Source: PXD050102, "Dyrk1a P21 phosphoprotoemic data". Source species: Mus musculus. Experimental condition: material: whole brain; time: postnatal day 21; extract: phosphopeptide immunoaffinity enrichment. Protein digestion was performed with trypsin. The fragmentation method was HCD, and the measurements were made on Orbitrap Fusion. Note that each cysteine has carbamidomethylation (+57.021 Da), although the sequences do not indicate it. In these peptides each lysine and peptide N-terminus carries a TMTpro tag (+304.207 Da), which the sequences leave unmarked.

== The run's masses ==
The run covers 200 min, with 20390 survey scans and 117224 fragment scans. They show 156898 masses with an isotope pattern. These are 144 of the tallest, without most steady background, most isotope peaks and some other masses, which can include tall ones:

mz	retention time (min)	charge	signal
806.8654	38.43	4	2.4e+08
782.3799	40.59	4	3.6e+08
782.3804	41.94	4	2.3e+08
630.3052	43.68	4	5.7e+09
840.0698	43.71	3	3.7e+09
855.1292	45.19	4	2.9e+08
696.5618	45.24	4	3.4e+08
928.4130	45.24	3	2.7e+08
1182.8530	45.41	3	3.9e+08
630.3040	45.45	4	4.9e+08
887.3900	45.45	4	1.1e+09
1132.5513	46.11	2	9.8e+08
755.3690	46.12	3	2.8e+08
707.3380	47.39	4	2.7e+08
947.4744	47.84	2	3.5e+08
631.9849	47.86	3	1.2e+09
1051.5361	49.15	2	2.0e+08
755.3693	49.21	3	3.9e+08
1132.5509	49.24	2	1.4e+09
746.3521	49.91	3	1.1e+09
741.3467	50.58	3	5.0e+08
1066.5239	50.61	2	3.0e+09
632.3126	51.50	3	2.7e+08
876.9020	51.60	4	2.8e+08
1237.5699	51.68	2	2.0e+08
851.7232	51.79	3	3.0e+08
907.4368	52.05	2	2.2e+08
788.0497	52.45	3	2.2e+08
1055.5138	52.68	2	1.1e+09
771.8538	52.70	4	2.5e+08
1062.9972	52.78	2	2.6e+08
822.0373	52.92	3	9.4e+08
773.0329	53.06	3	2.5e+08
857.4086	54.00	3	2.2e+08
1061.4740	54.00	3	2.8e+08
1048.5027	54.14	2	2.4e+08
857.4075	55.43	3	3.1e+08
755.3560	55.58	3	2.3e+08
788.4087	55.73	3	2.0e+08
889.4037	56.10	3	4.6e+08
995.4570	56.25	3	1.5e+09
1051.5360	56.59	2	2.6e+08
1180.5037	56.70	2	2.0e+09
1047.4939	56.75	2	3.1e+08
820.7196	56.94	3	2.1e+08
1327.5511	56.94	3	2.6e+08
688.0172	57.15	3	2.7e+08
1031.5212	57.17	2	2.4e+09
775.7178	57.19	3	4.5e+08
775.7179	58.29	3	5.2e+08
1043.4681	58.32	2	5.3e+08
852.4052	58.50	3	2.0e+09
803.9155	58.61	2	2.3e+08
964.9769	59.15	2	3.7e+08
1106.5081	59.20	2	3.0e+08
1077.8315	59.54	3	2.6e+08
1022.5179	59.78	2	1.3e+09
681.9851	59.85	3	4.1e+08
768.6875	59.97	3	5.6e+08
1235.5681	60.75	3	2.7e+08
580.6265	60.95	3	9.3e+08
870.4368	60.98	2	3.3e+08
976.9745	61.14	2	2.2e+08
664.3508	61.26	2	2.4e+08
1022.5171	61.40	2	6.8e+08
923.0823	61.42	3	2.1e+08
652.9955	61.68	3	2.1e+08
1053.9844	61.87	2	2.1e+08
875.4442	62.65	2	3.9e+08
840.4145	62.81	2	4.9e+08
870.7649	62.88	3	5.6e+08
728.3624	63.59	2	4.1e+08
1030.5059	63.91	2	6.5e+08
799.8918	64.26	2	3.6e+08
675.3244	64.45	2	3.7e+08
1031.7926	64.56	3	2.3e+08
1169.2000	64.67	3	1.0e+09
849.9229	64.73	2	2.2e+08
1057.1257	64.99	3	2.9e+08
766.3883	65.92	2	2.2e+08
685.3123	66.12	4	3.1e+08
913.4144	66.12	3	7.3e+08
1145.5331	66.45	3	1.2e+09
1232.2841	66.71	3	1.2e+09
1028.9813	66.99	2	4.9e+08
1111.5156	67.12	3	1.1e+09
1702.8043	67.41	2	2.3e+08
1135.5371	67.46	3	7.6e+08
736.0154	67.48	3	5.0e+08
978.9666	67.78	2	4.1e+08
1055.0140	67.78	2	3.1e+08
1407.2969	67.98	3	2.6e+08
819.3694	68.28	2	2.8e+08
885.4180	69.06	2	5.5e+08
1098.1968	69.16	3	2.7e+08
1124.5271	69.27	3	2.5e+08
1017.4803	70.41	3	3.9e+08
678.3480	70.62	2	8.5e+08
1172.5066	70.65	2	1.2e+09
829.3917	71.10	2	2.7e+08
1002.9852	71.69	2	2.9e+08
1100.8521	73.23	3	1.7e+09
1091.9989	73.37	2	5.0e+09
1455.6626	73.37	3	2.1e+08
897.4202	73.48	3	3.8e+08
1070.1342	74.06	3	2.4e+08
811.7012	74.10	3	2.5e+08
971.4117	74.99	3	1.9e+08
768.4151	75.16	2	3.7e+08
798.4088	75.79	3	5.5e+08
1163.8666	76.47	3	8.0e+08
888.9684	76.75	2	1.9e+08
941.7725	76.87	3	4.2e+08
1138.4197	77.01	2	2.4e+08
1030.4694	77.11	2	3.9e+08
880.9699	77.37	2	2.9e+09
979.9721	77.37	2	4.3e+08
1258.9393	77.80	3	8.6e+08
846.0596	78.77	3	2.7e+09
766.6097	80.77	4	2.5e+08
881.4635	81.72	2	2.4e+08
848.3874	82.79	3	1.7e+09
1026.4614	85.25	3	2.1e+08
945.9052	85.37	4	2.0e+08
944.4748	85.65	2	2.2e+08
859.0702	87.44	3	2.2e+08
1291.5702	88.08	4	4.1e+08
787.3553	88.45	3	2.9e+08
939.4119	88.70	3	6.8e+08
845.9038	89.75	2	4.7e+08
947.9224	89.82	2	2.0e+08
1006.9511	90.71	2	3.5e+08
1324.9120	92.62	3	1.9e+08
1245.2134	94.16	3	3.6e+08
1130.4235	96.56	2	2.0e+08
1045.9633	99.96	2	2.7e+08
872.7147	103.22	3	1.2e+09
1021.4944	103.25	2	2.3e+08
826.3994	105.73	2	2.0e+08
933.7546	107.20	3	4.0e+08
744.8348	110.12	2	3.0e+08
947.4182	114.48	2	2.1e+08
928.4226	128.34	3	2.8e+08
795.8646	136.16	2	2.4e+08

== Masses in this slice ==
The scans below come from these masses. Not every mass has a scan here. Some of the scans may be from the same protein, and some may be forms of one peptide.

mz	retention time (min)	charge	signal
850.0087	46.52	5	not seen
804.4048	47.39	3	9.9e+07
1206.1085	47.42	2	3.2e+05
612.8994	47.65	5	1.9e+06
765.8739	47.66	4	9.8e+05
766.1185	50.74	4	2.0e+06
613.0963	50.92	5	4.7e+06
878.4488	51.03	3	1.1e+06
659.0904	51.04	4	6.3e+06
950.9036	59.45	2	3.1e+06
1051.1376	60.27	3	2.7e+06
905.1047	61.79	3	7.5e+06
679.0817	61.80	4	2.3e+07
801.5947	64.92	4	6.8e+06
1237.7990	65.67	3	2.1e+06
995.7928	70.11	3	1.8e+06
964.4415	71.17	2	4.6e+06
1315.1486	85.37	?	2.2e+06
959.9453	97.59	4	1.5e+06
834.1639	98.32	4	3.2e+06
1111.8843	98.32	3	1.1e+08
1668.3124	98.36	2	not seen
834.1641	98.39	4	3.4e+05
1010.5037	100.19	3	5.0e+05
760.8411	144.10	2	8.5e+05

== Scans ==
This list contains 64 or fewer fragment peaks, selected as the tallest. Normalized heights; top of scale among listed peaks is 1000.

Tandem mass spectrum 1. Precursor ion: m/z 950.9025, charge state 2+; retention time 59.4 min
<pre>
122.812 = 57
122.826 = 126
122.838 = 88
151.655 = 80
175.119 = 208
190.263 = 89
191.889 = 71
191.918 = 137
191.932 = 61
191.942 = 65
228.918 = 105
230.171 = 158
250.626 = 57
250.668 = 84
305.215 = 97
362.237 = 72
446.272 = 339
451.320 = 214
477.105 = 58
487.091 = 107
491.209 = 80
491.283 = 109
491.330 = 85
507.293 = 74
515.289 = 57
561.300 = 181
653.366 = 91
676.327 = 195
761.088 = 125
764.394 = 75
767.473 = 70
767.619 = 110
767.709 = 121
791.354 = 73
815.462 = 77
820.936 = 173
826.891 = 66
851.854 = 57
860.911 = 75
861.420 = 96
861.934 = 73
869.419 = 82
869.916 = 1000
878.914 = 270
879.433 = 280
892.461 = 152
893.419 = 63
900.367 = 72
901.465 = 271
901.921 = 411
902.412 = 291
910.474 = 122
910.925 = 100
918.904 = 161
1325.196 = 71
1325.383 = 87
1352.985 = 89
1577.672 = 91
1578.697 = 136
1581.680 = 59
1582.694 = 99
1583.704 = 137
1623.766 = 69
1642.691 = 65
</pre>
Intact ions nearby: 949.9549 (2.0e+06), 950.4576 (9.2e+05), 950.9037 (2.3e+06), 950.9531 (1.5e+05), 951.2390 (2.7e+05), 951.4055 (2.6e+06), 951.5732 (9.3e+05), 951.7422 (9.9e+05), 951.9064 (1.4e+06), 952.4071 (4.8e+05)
Assignment: GGS[+79.9663]FEM[+15.9949]TDDDSAIR
Confidence in the match: moderate
Other contenders: GGSFEM[+15.9949]T[+79.9663]DDDSAIR - very low
The doubt is over which residue is modified.
Peak annotations for the first candidate: 175.119 is y(1) | 305.215 is cleaved tag | 362.237 is b(1) | 446.272 is y(4) | 561.300 is y(5) | 676.327 is y(6) | 764.394 is b(5)-H3PO4 | 791.354 is y(7) | 901.921 is precursor-H3PO4²⁺ | 918.904 is precursor-CH4SO²⁺

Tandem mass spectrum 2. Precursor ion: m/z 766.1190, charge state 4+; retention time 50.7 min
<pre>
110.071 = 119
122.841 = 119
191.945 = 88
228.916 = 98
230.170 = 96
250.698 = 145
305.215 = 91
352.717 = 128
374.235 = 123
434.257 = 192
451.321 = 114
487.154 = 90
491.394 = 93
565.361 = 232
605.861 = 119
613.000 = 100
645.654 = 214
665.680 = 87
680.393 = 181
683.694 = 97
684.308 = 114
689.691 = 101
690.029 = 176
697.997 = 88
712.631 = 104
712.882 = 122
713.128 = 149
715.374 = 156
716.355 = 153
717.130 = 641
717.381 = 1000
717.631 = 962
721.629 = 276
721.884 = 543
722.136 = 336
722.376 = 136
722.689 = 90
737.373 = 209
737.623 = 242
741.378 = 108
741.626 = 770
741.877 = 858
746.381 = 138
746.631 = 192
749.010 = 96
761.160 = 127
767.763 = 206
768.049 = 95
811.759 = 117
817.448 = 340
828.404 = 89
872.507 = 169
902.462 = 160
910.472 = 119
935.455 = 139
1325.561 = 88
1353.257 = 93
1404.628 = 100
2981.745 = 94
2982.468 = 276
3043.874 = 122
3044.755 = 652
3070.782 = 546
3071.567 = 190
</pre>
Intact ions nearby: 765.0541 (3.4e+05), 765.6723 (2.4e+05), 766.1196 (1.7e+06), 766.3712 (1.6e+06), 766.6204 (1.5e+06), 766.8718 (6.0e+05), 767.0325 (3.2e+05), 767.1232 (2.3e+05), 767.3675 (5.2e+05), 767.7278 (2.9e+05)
Assignment: EPIVEVRT[+79.9663]EEERT[+79.9663]PN[+0.9840]HDGGK
Confidence in the match: moderate
Other contenders: EPIVEVRT[+79.9663]EEERT[+79.9663]PNHDGGK as its M+1 isotope - very low
The 1 Da shift has two readings: isotope or deamidation.
Peak annotations for the first candidate: 110.071 is imm. H | 305.215 is cleaved tag | 434.257 is b(1) | 451.321 is y(1) | 565.361 is y(3) | 605.861 is b(8)-H3PO4²⁺ | 680.393 is y(4) | 741.626 is precursor-H3PO4⁴⁺ | 741.877 is precursor-H3PO4⁴⁺ iso1 | 749.010 is b(15)³⁺ | 817.448 is y(5) | 828.404 is y(12)-H3PO4²⁺ | 872.507 is b(5)

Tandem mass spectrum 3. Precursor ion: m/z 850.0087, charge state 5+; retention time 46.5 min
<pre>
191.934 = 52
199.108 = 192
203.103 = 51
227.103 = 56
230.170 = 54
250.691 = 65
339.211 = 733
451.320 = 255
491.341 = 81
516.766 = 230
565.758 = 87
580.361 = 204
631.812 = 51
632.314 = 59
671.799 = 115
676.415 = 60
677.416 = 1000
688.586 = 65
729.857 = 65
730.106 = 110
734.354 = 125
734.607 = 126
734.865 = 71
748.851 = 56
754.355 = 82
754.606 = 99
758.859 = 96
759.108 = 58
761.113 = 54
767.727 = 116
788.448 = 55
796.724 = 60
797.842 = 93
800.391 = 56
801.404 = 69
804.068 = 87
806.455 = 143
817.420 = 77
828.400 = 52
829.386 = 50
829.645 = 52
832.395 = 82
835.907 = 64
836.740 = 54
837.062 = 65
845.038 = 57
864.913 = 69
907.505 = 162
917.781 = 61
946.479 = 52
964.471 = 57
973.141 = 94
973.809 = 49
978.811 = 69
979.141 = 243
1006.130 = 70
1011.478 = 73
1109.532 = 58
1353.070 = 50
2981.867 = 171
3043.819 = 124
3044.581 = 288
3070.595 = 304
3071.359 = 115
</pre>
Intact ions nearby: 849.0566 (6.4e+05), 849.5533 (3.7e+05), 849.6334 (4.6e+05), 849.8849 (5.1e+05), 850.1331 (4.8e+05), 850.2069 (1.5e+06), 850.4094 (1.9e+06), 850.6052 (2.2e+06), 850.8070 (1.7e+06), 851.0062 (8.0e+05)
Assignment: TEEERT[+79.9663]PNHDGGKHTEPNETT[+79.9663]PLTEPEK
Confidence in the match: very low
Other contenders: T[+79.9663]EEERTPNHDGGKHTEPNETT[+79.9663]PLTEPEK - very low; TEEERT[+79.9663]PNHDGGKHT[+79.9663]EPNETTPLTEPEK - very low; TEEERT[+79.9663]PNHDGGKHTEPNET[+79.9663]TPLTEPEK - very low
The doubt is over which residue is modified.
Peak annotations for the first candidate: 339.211 is y(3)²⁺ | 451.320 is y(1) | 516.766 is b(6)-H3PO4²⁺ | 565.758 is b(6)²⁺ | 580.361 is y(2) | 677.416 is y(3) | 788.448 is y(4)-H2O | 806.455 is y(4) | 907.505 is y(5)

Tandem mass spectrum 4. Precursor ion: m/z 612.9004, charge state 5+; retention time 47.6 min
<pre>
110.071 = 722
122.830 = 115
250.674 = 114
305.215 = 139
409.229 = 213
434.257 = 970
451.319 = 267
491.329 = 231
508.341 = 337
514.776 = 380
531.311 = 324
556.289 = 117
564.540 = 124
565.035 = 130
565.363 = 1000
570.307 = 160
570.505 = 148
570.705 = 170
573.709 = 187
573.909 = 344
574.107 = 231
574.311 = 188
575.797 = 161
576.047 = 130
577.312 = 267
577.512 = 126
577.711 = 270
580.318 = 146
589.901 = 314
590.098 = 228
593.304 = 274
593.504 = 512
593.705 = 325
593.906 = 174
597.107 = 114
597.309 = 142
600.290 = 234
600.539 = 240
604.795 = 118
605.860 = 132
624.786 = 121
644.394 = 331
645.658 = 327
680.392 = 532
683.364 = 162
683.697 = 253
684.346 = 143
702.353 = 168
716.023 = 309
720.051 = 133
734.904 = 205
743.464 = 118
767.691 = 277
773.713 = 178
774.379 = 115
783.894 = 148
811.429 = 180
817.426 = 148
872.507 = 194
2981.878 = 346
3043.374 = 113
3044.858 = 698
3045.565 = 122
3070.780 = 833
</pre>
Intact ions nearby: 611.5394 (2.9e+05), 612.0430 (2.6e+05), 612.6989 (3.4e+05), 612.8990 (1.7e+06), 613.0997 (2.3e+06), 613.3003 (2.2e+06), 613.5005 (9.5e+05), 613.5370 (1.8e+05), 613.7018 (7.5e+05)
Assignment: EPIVEVRT[+79.9663]EEERT[+79.9663]PNHDGGK
Confidence in the match: very high
Other contenders: none
Peak annotations: 110.071 is imm. H | 305.215 is cleaved tag | 409.229 is y(5)²⁺ | 434.257 is b(1) | 451.319 is y(1) | 508.341 is y(2) | 514.776 is y(7)²⁺ | 531.311 is b(2) | 556.289 is y(8)-H3PO4²⁺ | 565.363 is y(3) | 593.304 is precursor-H3PO4⁵⁺ | 593.504 is precursor-H3PO4⁵⁺ iso1 | 593.705 is precursor-H3PO4⁵⁺ iso2 | 593.906 is precursor-H3PO4⁵⁺ iso3 | 605.860 is b(8)-H3PO4²⁺ | 644.394 is b(3) | 680.392 is y(4) | 734.904 is b(10)-H3PO4²⁺ | 743.464 is b(4) | 783.894 is b(10)²⁺ | 872.507 is b(5)

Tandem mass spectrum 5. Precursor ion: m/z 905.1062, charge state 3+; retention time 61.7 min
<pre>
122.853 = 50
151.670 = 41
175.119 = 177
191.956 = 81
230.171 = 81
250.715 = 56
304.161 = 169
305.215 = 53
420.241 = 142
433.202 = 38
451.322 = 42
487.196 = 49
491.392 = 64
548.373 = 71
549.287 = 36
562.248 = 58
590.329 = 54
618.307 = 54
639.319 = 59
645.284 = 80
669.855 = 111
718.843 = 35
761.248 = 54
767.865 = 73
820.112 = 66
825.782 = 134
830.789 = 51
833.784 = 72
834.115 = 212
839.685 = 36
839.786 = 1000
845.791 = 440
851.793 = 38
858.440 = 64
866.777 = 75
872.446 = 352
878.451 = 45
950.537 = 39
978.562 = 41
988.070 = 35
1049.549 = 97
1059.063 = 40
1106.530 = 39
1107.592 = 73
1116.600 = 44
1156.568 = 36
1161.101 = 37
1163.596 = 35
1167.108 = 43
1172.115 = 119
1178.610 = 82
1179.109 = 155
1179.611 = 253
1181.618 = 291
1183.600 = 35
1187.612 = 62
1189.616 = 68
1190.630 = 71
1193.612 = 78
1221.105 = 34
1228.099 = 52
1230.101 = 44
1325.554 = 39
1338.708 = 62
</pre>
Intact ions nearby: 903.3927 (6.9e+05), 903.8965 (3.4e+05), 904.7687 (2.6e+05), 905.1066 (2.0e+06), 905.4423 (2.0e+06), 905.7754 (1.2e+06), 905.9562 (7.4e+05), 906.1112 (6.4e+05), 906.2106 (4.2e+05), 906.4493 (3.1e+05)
Assignment: DES[+79.9663]KEPIVEVRT[+79.9663]EEER
Confidence in the match: very high
Other contenders: none
Peak annotations: 175.119 is y(1) | 304.161 is y(2) | 305.215 is cleaved tag | 420.241 is b(1) | 433.202 is y(3) | 549.287 is b(2) | 562.248 is y(4) | 590.329 is b(5)-H3PO4²⁺ | 618.307 is b(3)-H3PO4 | 639.319 is b(5)²⁺ | 645.284 is y(5)-H3PO4 | 669.855 is y(11)-H3PO4²⁺ | 718.843 is y(11)²⁺ | 858.440 is b(9)²⁺ | 872.446 is precursor-H3PO4³⁺ | 950.537 is y(13)-H3PO4²⁺ | 1221.105 is b(15)-H3PO4²⁺ | 1338.708 is y(11)-H3PO4

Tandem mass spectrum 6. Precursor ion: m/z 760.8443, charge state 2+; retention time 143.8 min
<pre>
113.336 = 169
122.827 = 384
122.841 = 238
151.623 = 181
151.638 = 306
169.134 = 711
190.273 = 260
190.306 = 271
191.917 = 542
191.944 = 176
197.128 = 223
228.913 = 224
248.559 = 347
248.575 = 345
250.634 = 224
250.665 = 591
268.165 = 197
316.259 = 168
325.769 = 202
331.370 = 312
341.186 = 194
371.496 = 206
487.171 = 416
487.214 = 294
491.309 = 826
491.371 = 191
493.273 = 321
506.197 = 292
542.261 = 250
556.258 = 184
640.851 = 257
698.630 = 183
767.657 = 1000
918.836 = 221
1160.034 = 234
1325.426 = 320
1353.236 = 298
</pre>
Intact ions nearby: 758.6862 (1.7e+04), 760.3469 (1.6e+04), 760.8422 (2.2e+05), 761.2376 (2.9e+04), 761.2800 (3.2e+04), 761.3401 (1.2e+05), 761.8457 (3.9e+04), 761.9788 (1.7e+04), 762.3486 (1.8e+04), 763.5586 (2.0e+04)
Assignment: no peptide assigned

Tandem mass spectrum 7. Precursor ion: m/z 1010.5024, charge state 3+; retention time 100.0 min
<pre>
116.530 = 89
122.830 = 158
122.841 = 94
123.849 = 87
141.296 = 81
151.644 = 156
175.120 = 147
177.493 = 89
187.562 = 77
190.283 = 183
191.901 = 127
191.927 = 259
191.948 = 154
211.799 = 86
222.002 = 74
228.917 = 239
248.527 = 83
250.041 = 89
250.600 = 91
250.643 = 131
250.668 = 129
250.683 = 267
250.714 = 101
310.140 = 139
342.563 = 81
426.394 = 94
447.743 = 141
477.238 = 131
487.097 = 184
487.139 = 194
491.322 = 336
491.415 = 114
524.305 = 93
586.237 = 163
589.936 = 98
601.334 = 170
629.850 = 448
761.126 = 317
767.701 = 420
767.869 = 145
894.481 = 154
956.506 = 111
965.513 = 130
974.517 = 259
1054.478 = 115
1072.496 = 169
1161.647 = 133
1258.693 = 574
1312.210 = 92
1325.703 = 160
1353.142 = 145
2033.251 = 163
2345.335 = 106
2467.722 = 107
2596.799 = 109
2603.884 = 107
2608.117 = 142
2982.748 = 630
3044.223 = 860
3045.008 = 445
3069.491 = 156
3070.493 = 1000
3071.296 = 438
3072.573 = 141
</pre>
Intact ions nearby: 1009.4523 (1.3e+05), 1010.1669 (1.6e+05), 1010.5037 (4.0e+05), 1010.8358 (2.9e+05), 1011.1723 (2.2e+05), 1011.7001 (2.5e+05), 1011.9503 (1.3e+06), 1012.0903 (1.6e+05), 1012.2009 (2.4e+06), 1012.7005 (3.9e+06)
Assignment: IS[+79.9663]EETQPETEELPPVAHGVPITDR as its M+1 isotope
Confidence in the match: moderate
Other contenders: ISEET[+79.9663]QPETEELPPVAHGVPITDR as its M+1 isotope - very low
The doubt is over which residue is modified.
Peak annotations for the first candidate: 175.120 is y(1) | 447.743 is y(8)²⁺ | 601.334 is y(5) | 629.850 is y(12)²⁺ | 894.481 is y(8) | 965.513 is y(9) | 974.517 is b(6)-H3PO4 | 1054.478 is b(6)-H2O | 1072.496 is b(6) | 1161.647 is y(11) | 1258.693 is y(12)

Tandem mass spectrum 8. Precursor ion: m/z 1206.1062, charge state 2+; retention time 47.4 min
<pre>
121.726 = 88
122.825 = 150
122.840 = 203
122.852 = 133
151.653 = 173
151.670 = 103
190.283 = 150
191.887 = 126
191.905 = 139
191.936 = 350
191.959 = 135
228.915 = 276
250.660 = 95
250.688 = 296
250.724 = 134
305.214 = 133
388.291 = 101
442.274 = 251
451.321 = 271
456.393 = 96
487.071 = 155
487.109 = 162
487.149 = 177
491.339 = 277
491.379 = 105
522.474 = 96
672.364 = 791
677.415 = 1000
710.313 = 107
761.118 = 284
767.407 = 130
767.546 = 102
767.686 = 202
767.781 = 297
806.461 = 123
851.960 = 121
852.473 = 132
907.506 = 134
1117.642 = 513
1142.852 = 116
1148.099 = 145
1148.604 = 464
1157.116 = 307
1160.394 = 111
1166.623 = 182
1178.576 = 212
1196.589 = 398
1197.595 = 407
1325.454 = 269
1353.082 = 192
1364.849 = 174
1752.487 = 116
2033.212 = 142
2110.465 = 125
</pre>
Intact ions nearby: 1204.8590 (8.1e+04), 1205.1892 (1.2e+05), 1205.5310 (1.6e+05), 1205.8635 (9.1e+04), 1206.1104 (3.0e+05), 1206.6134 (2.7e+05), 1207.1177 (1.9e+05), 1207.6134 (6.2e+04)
Assignment: HTEPNETT[+79.9663]PLTEPEK
Confidence in the match: high
Other contenders: HTEPNET[+79.9663]TPLTEPEK - very low
The doubt is over which residue is modified.
Peak annotations for the first candidate: 305.214 is cleaved tag | 442.274 is b(1) | 451.321 is y(1) | 672.364 is b(3) | 677.415 is y(3) | 806.461 is y(4) | 907.506 is y(5) | 1117.642 is y(7) | 1157.116 is precursor-H3PO4²⁺ | 1196.589 is b(8)-H3PO4 | 1197.595 is precursor-NH3²⁺

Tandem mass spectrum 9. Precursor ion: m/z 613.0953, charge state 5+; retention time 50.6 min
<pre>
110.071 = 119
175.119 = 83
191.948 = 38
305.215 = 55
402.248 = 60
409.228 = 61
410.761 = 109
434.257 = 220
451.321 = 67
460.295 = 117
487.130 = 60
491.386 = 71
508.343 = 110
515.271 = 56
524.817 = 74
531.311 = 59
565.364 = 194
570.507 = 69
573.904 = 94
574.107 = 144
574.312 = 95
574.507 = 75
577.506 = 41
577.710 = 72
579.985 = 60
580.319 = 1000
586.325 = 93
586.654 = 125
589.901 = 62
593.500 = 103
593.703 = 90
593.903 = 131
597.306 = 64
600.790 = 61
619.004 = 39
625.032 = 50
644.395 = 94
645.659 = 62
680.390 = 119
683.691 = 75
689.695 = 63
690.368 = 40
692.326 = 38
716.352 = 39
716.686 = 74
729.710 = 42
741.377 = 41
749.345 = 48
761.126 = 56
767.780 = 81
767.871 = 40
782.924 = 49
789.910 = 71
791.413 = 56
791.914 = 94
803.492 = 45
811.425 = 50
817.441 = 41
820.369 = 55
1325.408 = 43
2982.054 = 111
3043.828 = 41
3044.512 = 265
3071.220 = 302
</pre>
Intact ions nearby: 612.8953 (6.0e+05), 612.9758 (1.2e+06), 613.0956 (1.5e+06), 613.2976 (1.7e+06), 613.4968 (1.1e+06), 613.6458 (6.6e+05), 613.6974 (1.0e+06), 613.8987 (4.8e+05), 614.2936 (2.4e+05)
Compared with scan 4, the neutral mass is about 0.97 Da heavier. Recurring here: scan 4's b(1), b(2), b(3), y(1), y(2), y(3), y(4) and y(5)²⁺. Shifted by that mass, divided by the ion's charge: scan 4's y(7)²⁺ to 515.271.
Assignment: EPIVEVRT[+79.9663]EEERT[+79.9663]PN[+0.9840]HDGGK
Confidence in the match: high
Other contenders: EPIVEVRT[+79.9663]EEERT[+79.9663]PNHDGGK as its M+1 isotope - very low
The 1 Da shift has two readings: isotope or deamidation.
Peak annotations for the first candidate: 110.071 is imm. H | 305.215 is cleaved tag | 409.228 is y(5)²⁺ | 434.257 is b(1) | 451.321 is y(1) | 508.343 is y(2) | 515.271 is y(7)²⁺ | 531.311 is b(2) | 565.364 is y(3) | 593.500 is precursor-H3PO4⁵⁺ | 593.703 is precursor-H3PO4⁵⁺ iso1 | 593.903 is precursor-H3PO4⁵⁺ iso2 | 644.395 is b(3) | 680.390 is y(4)

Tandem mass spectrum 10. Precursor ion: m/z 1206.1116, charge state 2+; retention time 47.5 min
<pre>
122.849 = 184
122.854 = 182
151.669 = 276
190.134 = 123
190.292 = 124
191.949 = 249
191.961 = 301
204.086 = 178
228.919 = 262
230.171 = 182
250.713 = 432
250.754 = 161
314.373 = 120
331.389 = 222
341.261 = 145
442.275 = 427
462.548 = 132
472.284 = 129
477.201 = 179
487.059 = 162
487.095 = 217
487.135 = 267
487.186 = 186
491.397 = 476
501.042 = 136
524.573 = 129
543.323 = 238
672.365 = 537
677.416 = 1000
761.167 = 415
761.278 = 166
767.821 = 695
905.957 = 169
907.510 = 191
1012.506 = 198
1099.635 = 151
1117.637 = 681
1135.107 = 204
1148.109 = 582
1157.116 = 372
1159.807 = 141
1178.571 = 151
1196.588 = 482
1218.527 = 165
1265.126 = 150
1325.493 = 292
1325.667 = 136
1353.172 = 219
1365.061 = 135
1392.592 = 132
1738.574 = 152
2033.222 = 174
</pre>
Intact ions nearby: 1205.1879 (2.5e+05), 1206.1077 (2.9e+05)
Same precursor as scan 8 and at about the same time. The peaks in common include scan 8's b(1), b(3), y(3), y(5) and y(7).
Assignment: HTEPNETT[+79.9663]PLTEPEK
Confidence in the match: high
Other contenders: HTEPNET[+79.9663]TPLTEPEK - very low
The doubt is over which residue is modified.
Peak annotations for the first candidate: 442.275 is b(1) | 543.323 is b(2) | 672.365 is b(3) | 677.416 is y(3) | 907.510 is y(5) | 1012.506 is b(6) | 1099.635 is y(7)-H2O | 1117.637 is y(7) | 1157.116 is precursor-H3PO4²⁺ | 1196.588 is b(8)-H3PO4

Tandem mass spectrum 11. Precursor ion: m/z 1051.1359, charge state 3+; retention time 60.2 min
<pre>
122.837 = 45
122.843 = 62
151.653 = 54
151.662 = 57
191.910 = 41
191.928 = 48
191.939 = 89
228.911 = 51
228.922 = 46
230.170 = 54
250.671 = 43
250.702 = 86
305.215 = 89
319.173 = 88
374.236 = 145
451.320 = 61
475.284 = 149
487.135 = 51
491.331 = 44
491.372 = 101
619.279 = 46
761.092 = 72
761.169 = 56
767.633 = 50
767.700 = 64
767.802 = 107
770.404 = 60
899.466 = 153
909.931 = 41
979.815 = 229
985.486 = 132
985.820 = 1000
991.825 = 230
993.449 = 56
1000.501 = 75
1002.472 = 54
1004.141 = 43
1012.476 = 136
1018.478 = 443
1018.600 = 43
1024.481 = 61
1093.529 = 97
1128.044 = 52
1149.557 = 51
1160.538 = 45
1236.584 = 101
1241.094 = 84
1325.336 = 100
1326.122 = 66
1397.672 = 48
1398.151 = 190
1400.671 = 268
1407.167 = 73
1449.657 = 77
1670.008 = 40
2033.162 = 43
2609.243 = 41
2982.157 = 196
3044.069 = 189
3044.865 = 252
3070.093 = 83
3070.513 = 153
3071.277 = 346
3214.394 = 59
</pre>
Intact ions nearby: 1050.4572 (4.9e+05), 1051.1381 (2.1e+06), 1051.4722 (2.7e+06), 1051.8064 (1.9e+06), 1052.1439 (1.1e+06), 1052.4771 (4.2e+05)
Assignment: S[+79.9663]TPES[+79.9663]GESDKESVGSSSLGNEGSR
Confidence in the match: low
Other contenders: ST[+79.9663]PES[+79.9663]GESDKESVGSSSLGNEGSR - low
The doubt is over which residue is modified.
Peak annotations for the first candidate: 305.215 is cleaved tag | 319.173 is y(3) | 475.284 is b(2)-H3PO4 | 619.279 is y(6) | 899.466 is y(15)²⁺ | 993.449 is y(10) | 1000.501 is y(17)²⁺ | 1002.472 is b(13)-H3PO4²⁺ | 1018.478 is precursor-H3PO4³⁺ | 1093.529 is y(19)²⁺ | 1128.044 is y(20)-H3PO4²⁺ | 1149.557 is y(12) | 1236.584 is y(13) | 1241.094 is y(22)-H3PO4²⁺

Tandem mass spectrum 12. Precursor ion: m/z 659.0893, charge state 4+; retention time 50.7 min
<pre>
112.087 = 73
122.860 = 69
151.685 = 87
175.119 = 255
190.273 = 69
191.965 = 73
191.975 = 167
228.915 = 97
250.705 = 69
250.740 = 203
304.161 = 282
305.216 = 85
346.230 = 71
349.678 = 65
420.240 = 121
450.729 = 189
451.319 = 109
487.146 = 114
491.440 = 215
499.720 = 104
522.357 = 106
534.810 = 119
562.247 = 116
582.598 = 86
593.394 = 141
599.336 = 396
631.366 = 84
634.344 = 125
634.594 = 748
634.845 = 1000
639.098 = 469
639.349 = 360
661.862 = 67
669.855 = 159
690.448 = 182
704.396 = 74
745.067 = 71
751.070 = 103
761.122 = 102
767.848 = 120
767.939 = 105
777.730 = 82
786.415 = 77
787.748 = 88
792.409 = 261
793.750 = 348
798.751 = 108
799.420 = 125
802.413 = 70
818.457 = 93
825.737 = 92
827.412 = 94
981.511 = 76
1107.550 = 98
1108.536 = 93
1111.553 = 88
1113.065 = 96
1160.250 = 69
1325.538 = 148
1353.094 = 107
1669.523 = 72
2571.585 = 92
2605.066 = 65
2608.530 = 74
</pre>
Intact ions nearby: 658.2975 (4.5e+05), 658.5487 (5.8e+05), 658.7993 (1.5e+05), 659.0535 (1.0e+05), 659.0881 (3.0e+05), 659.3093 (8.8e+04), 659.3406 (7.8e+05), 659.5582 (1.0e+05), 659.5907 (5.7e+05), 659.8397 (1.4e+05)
Against scan 5, the neutral mass is about 79.97 Da lighter. Recurring here: scan 5's b(1), y(1), y(2) and y(4). Moved by the same mass, divided by the ion's charge: that scan's b(5)²⁺ to 599.336, b(9)²⁺ to 818.457.
Assignment: DESKEPIVEVRT[+79.9663]EEER
Confidence in the match: very high
Other contenders: none
Peak annotations: 112.087 is imm. R-NH3 | 175.119 is y(1) | 304.161 is y(2) | 305.216 is cleaved tag | 420.240 is b(1) | 450.729 is y(7)-H3PO4²⁺ | 499.720 is y(7)²⁺ | 534.810 is b(4)²⁺ | 562.247 is y(4) | 599.336 is b(5)²⁺ | 634.594 is precursor-H3PO4⁴⁺ | 634.845 is precursor-H3PO4⁴⁺ iso1 | 639.349 is b(6)-NH3²⁺ | 669.855 is y(11)-H3PO4²⁺ | 704.396 is b(7)²⁺ | 818.457 is b(9)²⁺ | 1107.550 is y(15)²⁺

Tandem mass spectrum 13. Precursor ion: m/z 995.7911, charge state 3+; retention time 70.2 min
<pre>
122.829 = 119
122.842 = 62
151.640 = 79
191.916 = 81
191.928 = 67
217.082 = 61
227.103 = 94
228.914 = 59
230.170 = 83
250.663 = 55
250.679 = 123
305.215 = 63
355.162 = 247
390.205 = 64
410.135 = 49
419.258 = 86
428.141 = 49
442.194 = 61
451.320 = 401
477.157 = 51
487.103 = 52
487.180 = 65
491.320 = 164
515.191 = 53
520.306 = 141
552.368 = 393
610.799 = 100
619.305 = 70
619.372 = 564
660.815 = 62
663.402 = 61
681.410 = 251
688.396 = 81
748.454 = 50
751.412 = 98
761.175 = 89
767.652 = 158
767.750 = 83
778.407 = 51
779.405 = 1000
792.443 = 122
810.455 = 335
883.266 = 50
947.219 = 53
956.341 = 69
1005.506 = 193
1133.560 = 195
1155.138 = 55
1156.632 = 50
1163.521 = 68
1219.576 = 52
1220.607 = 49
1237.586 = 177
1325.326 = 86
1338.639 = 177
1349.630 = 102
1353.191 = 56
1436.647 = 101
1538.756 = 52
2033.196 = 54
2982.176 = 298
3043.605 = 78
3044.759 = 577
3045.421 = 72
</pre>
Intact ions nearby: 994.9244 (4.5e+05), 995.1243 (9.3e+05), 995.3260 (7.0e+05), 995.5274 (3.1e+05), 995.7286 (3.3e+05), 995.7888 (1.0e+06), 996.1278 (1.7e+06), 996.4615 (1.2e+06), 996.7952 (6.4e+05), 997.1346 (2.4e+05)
Assignment: NTVCPEQSESLTGDS[+79.9663]GEEETK
Confidence in the match: very high
Other contenders: none
Peak annotations: 217.082 is internal SE | 227.103 is internal PE | 305.215 is cleaved tag | 355.162 is internal PEQ | 419.258 is b(1) | 442.194 is internal PEQS | 451.320 is y(1) | 515.191 is internal CPEQ | 520.306 is b(2) | 552.368 is y(2) | 619.305 is y(9)-H3PO4²⁺ | 619.372 is b(3) | 663.402 is y(3)-H2O | 681.410 is y(3) | 751.412 is a(4) | 779.405 is b(4) | 792.443 is y(4)-H2O | 810.455 is y(4) | 1005.506 is b(6) | 1133.560 is b(7) | 1163.521 is y(7) | 1220.607 is b(8) | 1237.586 is y(9)-H3PO4 | 1338.639 is y(10)-H3PO4 | 1349.630 is b(9) | 1538.756 is y(12)-H3PO4

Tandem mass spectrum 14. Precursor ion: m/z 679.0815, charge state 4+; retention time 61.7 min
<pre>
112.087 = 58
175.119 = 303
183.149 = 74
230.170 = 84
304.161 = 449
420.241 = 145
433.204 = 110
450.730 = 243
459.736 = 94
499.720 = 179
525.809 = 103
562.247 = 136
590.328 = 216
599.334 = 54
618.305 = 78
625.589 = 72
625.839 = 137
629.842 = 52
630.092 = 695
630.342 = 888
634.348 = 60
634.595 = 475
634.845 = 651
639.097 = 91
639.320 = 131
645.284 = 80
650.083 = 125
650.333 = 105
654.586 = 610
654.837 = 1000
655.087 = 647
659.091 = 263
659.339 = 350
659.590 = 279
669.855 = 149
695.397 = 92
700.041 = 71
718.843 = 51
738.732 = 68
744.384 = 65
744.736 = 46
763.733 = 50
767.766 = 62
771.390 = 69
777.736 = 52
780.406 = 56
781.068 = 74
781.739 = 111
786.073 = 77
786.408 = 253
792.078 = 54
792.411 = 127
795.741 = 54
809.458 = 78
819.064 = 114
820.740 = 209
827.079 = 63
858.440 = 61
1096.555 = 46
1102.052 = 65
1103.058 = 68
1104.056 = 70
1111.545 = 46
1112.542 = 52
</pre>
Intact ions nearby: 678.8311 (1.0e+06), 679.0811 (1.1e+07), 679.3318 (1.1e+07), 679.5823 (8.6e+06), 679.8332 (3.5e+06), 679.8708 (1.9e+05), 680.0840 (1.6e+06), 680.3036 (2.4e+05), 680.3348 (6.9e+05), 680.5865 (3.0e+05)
The same neutral mass as scan 5, in a different charge state and at about the same time. The peaks in common include scan 5's b(1), b(5)²⁺, b(9)²⁺, y(1), y(2), y(3), y(4) and y(11)²⁺.
Assignment: DES[+79.9663]KEPIVEVRT[+79.9663]EEER
Confidence in the match: very high
Other contenders: none
Peak annotations: 112.087 is imm. R-NH3 | 175.119 is y(1) | 304.161 is y(2) | 420.241 is b(1) | 433.204 is y(3) | 450.730 is y(7)-H3PO4²⁺ | 499.720 is y(7)²⁺ | 525.809 is b(4)-H3PO4²⁺ | 562.247 is y(4) | 590.328 is b(5)-H3PO4²⁺ | 618.305 is b(3)-H3PO4 | 639.320 is b(5)²⁺ | 645.284 is y(5)-H3PO4 | 654.586 is precursor-H3PO4⁴⁺ | 654.837 is precursor-H3PO4⁴⁺ iso1 | 655.087 is precursor-H3PO4⁴⁺ iso2 | 669.855 is y(11)-H3PO4²⁺ | 695.397 is b(7)-H3PO4²⁺ | 718.843 is y(11)²⁺ | 744.384 is b(7)²⁺ | 809.458 is b(9)-H3PO4²⁺ | 858.440 is b(9)²⁺

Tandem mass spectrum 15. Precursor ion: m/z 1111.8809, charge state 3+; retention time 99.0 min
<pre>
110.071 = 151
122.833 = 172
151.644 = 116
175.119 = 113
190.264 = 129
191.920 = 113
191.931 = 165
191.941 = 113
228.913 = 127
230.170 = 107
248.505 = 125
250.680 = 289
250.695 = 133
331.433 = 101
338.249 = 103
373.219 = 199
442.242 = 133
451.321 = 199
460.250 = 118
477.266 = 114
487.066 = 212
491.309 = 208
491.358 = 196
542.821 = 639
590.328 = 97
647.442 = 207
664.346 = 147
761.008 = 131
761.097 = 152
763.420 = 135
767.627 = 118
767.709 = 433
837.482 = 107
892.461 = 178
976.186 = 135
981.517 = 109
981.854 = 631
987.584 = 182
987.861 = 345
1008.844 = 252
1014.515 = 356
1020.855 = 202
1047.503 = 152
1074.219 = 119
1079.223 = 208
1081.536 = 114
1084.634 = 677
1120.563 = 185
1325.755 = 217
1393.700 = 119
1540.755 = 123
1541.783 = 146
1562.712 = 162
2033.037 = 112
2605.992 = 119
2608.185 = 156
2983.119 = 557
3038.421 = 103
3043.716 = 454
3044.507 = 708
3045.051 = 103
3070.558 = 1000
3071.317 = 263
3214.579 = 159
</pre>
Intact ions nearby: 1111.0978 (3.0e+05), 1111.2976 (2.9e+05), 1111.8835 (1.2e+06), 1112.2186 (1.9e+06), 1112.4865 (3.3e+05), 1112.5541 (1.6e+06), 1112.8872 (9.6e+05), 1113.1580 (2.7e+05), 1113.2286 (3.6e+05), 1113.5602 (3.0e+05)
Assignment: TEEVEVES[+79.9663]EEDPILEHPPENPVK
Confidence in the match: high
Other contenders: none
Peak annotations: 110.071 is imm. H | 451.321 is y(1) | 542.821 is y(7)²⁺ | 590.328 is internal PILEH | 647.442 is y(3) | 664.346 is b(3) | 763.420 is b(4) | 837.482 is y(12)²⁺ | 892.461 is b(5) | 987.584 is y(6) | 1079.223 is precursor-H3PO4³⁺ | 1084.634 is y(7) | 1120.563 is b(7) | 1562.712 is b(11)-H3PO4

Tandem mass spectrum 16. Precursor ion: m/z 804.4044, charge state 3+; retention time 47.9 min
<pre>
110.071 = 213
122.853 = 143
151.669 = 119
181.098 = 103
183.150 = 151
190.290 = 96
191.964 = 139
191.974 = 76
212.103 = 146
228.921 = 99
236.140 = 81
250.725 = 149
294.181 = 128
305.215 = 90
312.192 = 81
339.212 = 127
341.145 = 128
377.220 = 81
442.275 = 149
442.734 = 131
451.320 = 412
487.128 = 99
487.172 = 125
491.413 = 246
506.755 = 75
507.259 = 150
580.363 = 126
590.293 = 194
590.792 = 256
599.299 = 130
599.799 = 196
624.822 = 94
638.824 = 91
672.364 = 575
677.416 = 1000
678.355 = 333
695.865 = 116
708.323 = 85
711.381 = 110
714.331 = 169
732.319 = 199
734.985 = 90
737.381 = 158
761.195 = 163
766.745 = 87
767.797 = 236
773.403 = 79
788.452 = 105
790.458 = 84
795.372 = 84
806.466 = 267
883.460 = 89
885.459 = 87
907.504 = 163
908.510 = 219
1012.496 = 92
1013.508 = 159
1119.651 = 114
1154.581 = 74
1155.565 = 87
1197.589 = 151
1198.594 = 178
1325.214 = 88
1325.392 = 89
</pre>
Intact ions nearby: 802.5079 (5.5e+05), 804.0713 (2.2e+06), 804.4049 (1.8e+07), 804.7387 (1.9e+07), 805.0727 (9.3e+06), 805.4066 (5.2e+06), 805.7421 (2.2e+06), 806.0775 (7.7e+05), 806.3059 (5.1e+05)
The same neutral mass as scan 8, in a different charge state. Shared peaks include scan 8's b(1), b(3), y(1), y(3), y(4) and y(5).
Assignment: HTEPNETT[+79.9663]PLTEPEK
Confidence in the match: moderate
Other contenders: HTEPNET[+79.9663]TPLTEPEK - very low
The doubt is over which residue is modified.
Peak annotations for the first candidate: 110.071 is imm. H | 294.181 is internal PLT-H2O | 305.215 is cleaved tag | 312.192 is internal PLT | 339.212 is y(3)²⁺ | 341.145 is internal EPN | 442.275 is b(1) | 451.320 is y(1) | 506.755 is b(6)²⁺ | 580.363 is y(2) | 672.364 is b(3) | 677.416 is y(3) | 788.452 is y(4)-H2O | 806.466 is y(4) | 883.460 is b(5) | 907.504 is y(5) | 1012.496 is b(6)

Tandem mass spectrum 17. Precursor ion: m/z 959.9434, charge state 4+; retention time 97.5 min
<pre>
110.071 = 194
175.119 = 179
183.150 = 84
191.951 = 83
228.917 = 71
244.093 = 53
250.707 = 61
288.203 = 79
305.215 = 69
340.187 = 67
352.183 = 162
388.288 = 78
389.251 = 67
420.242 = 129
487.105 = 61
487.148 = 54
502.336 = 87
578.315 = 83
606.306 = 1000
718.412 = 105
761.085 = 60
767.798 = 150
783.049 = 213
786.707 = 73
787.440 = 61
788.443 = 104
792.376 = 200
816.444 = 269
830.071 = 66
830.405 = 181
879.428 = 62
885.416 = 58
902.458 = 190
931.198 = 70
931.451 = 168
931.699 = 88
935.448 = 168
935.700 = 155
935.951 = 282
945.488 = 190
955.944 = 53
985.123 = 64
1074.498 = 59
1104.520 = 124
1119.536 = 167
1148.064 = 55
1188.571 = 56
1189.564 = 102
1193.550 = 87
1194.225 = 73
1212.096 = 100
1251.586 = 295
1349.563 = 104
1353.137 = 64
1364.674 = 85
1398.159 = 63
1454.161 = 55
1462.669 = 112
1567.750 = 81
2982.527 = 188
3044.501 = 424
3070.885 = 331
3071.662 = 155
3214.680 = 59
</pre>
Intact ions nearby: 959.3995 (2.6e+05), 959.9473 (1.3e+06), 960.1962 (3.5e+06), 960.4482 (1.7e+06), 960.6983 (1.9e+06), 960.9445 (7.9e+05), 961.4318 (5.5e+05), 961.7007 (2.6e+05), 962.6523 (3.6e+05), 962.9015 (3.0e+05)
Assignment: DGEPIENEEEDDEKHIFSDDS[+79.9663]SELTIR
Confidence in the match: high
Other contenders: none
Peak annotations: 110.071 is imm. H | 175.119 is y(1) | 244.093 is internal EN | 288.203 is y(2) | 305.215 is cleaved tag | 340.187 is internal EPI | 389.251 is y(3) | 420.242 is b(1) | 502.336 is y(4) | 578.315 is a(3) | 606.306 is b(3) | 718.412 is y(6) | 787.440 is y(7)-H3PO4 | 792.376 is b(15)³⁺ | 816.444 is b(5) | 830.071 is b(16)³⁺ | 830.405 is b(16)³⁺ iso1 | 885.416 is y(7) | 902.458 is y(8)-H3PO4 | 935.448 is precursor-H3PO4⁴⁺ | 935.700 is precursor-H3PO4⁴⁺ iso1 | 935.951 is precursor-H3PO4⁴⁺ iso2 | 945.488 is b(6) | 1104.520 is y(10)-H3PO4 | 1119.536 is b(14)²⁺ | 1188.571 is b(8) | 1251.586 is y(11)-H3PO4 | 1349.563 is y(11) | 1353.137 is b(18)-NH3²⁺ | 1364.674 is y(12)-H3PO4

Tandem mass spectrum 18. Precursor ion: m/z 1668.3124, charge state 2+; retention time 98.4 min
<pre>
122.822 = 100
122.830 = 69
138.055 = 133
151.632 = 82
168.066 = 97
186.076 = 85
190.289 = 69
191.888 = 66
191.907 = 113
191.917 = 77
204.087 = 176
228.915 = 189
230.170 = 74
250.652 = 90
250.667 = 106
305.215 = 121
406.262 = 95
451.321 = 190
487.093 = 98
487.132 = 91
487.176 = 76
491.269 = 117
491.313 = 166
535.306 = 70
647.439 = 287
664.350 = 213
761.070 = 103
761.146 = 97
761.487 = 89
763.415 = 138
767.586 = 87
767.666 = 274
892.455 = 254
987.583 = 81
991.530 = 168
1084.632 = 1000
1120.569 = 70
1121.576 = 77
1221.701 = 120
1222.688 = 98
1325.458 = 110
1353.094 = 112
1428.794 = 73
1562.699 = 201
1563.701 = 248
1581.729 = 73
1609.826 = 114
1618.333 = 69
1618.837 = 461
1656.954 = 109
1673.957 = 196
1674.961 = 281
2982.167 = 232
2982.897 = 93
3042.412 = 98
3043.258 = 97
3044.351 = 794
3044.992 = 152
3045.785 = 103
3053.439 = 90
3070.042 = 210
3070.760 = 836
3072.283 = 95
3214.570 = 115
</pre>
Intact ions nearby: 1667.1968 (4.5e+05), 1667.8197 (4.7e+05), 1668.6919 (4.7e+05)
Assignment: TEEVEVES[+79.9663]EEDPILEHPPENPVK as its M+2 isotope
Confidence in the match: very high
Other contenders: none
Peak annotations: 305.215 is cleaved tag | 406.262 is b(1) | 451.321 is y(1) | 535.306 is b(2) | 647.439 is y(3) | 664.350 is b(3) | 761.487 is y(4) | 763.415 is b(4) | 892.455 is b(5) | 987.583 is y(6) | 991.530 is b(6) | 1084.632 is y(7) | 1120.569 is b(7) | 1121.576 is b(7) iso1 | 1221.701 is y(8) | 1562.699 is b(11)-H3PO4 | 1563.701 is b(11)-H3PO4 iso1 | 1618.333 is precursor-H3PO4²⁺ | 1618.837 is precursor-H3PO4²⁺ iso1 | 1673.957 is y(12) | 1674.961 is y(12) iso1

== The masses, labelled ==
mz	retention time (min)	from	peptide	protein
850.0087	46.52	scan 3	TEEERT[+79.9663]PNHDGGKHTEPNETT[+79.9663]PLTEPEK (only a guess)	a variant or close relative of Ncam1, if the peptide is right
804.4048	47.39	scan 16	HTEPNETT[+79.9663]PLTEPEK (site uncertain)	a variant or close relative of Ncam1
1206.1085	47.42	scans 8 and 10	HTEPNETT[+79.9663]PLTEPEK (site uncertain)	a variant or close relative of Ncam1
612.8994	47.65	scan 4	EPIVEVRT[+79.9663]EEERT[+79.9663]PNHDGGK	Ncam1
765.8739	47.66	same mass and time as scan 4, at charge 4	EPIVEVRT[+79.9663]EEERT[+79.9663]PNHDGGK	Ncam1
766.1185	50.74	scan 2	EPIVEVRT[+79.9663]EEERT[+79.9663]PN[+0.9840]HDGGK (uncertain)	Ncam1
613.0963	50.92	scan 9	EPIVEVRT[+79.9663]EEERT[+79.9663]PN[+0.9840]HDGGK	Ncam1
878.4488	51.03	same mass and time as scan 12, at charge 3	DESKEPIVEVRT[+79.9663]EEER	Ncam1
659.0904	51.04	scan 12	DESKEPIVEVRT[+79.9663]EEER	Ncam1
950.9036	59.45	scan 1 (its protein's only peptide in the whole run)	GGS[+79.9663]FEM[+15.9949]TDDDSAIR (site uncertain)	Dhx30 (rests on one peptide)
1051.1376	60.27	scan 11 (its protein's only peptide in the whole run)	S[+79.9663]TPES[+79.9663]GESDKESVGSSSLGNEGSR (site uncertain)	Otud7b (rests on one peptide)
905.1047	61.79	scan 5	DES[+79.9663]KEPIVEVRT[+79.9663]EEER	Ncam1
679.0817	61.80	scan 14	DES[+79.9663]KEPIVEVRT[+79.9663]EEER	Ncam1
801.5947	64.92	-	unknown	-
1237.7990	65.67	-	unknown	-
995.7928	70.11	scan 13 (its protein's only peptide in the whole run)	NTVCPEQSESLTGDS[+79.9663]GEEETK	Znf687 (rests on one peptide)
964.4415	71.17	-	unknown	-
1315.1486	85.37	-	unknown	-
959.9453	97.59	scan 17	DGEPIENEEEDDEKHIFSDDS[+79.9663]SELTIR	Ncam1
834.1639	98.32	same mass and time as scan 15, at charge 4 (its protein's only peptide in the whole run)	TEEVEVES[+79.9663]EEDPILEHPPENPVK	Impact (rests on one peptide)
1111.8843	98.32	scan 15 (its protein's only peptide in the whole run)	TEEVEVES[+79.9663]EEDPILEHPPENPVK	Impact (rests on one peptide)
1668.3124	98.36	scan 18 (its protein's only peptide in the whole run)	TEEVEVES[+79.9663]EEDPILEHPPENPVK as its M+2 isotope	Impact (rests on one peptide)
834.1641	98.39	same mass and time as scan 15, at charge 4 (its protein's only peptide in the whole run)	TEEVEVES[+79.9663]EEDPILEHPPENPVK	Impact (rests on one peptide)
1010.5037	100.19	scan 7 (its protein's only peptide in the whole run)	IS[+79.9663]EETQPETEELPPVAHGVPITDR as its M+1 isotope (site uncertain)	Impact (rests on one peptide)
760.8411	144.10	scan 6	unknown	-

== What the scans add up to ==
- Scans 2, 4, 5, 8, 9, 10, 12, 14, 16 and 17: 4 peptides of Neural cell adhesion molecule 1 (Ncam1, P13595) or of its close relatives. Scan 3 may belong here too.
- Scans 7, 15 and 18: 2 peptides of Protein IMPACT (Impact, O55091). These scans cover residues 130-152 and 158-181 of its 318 residues.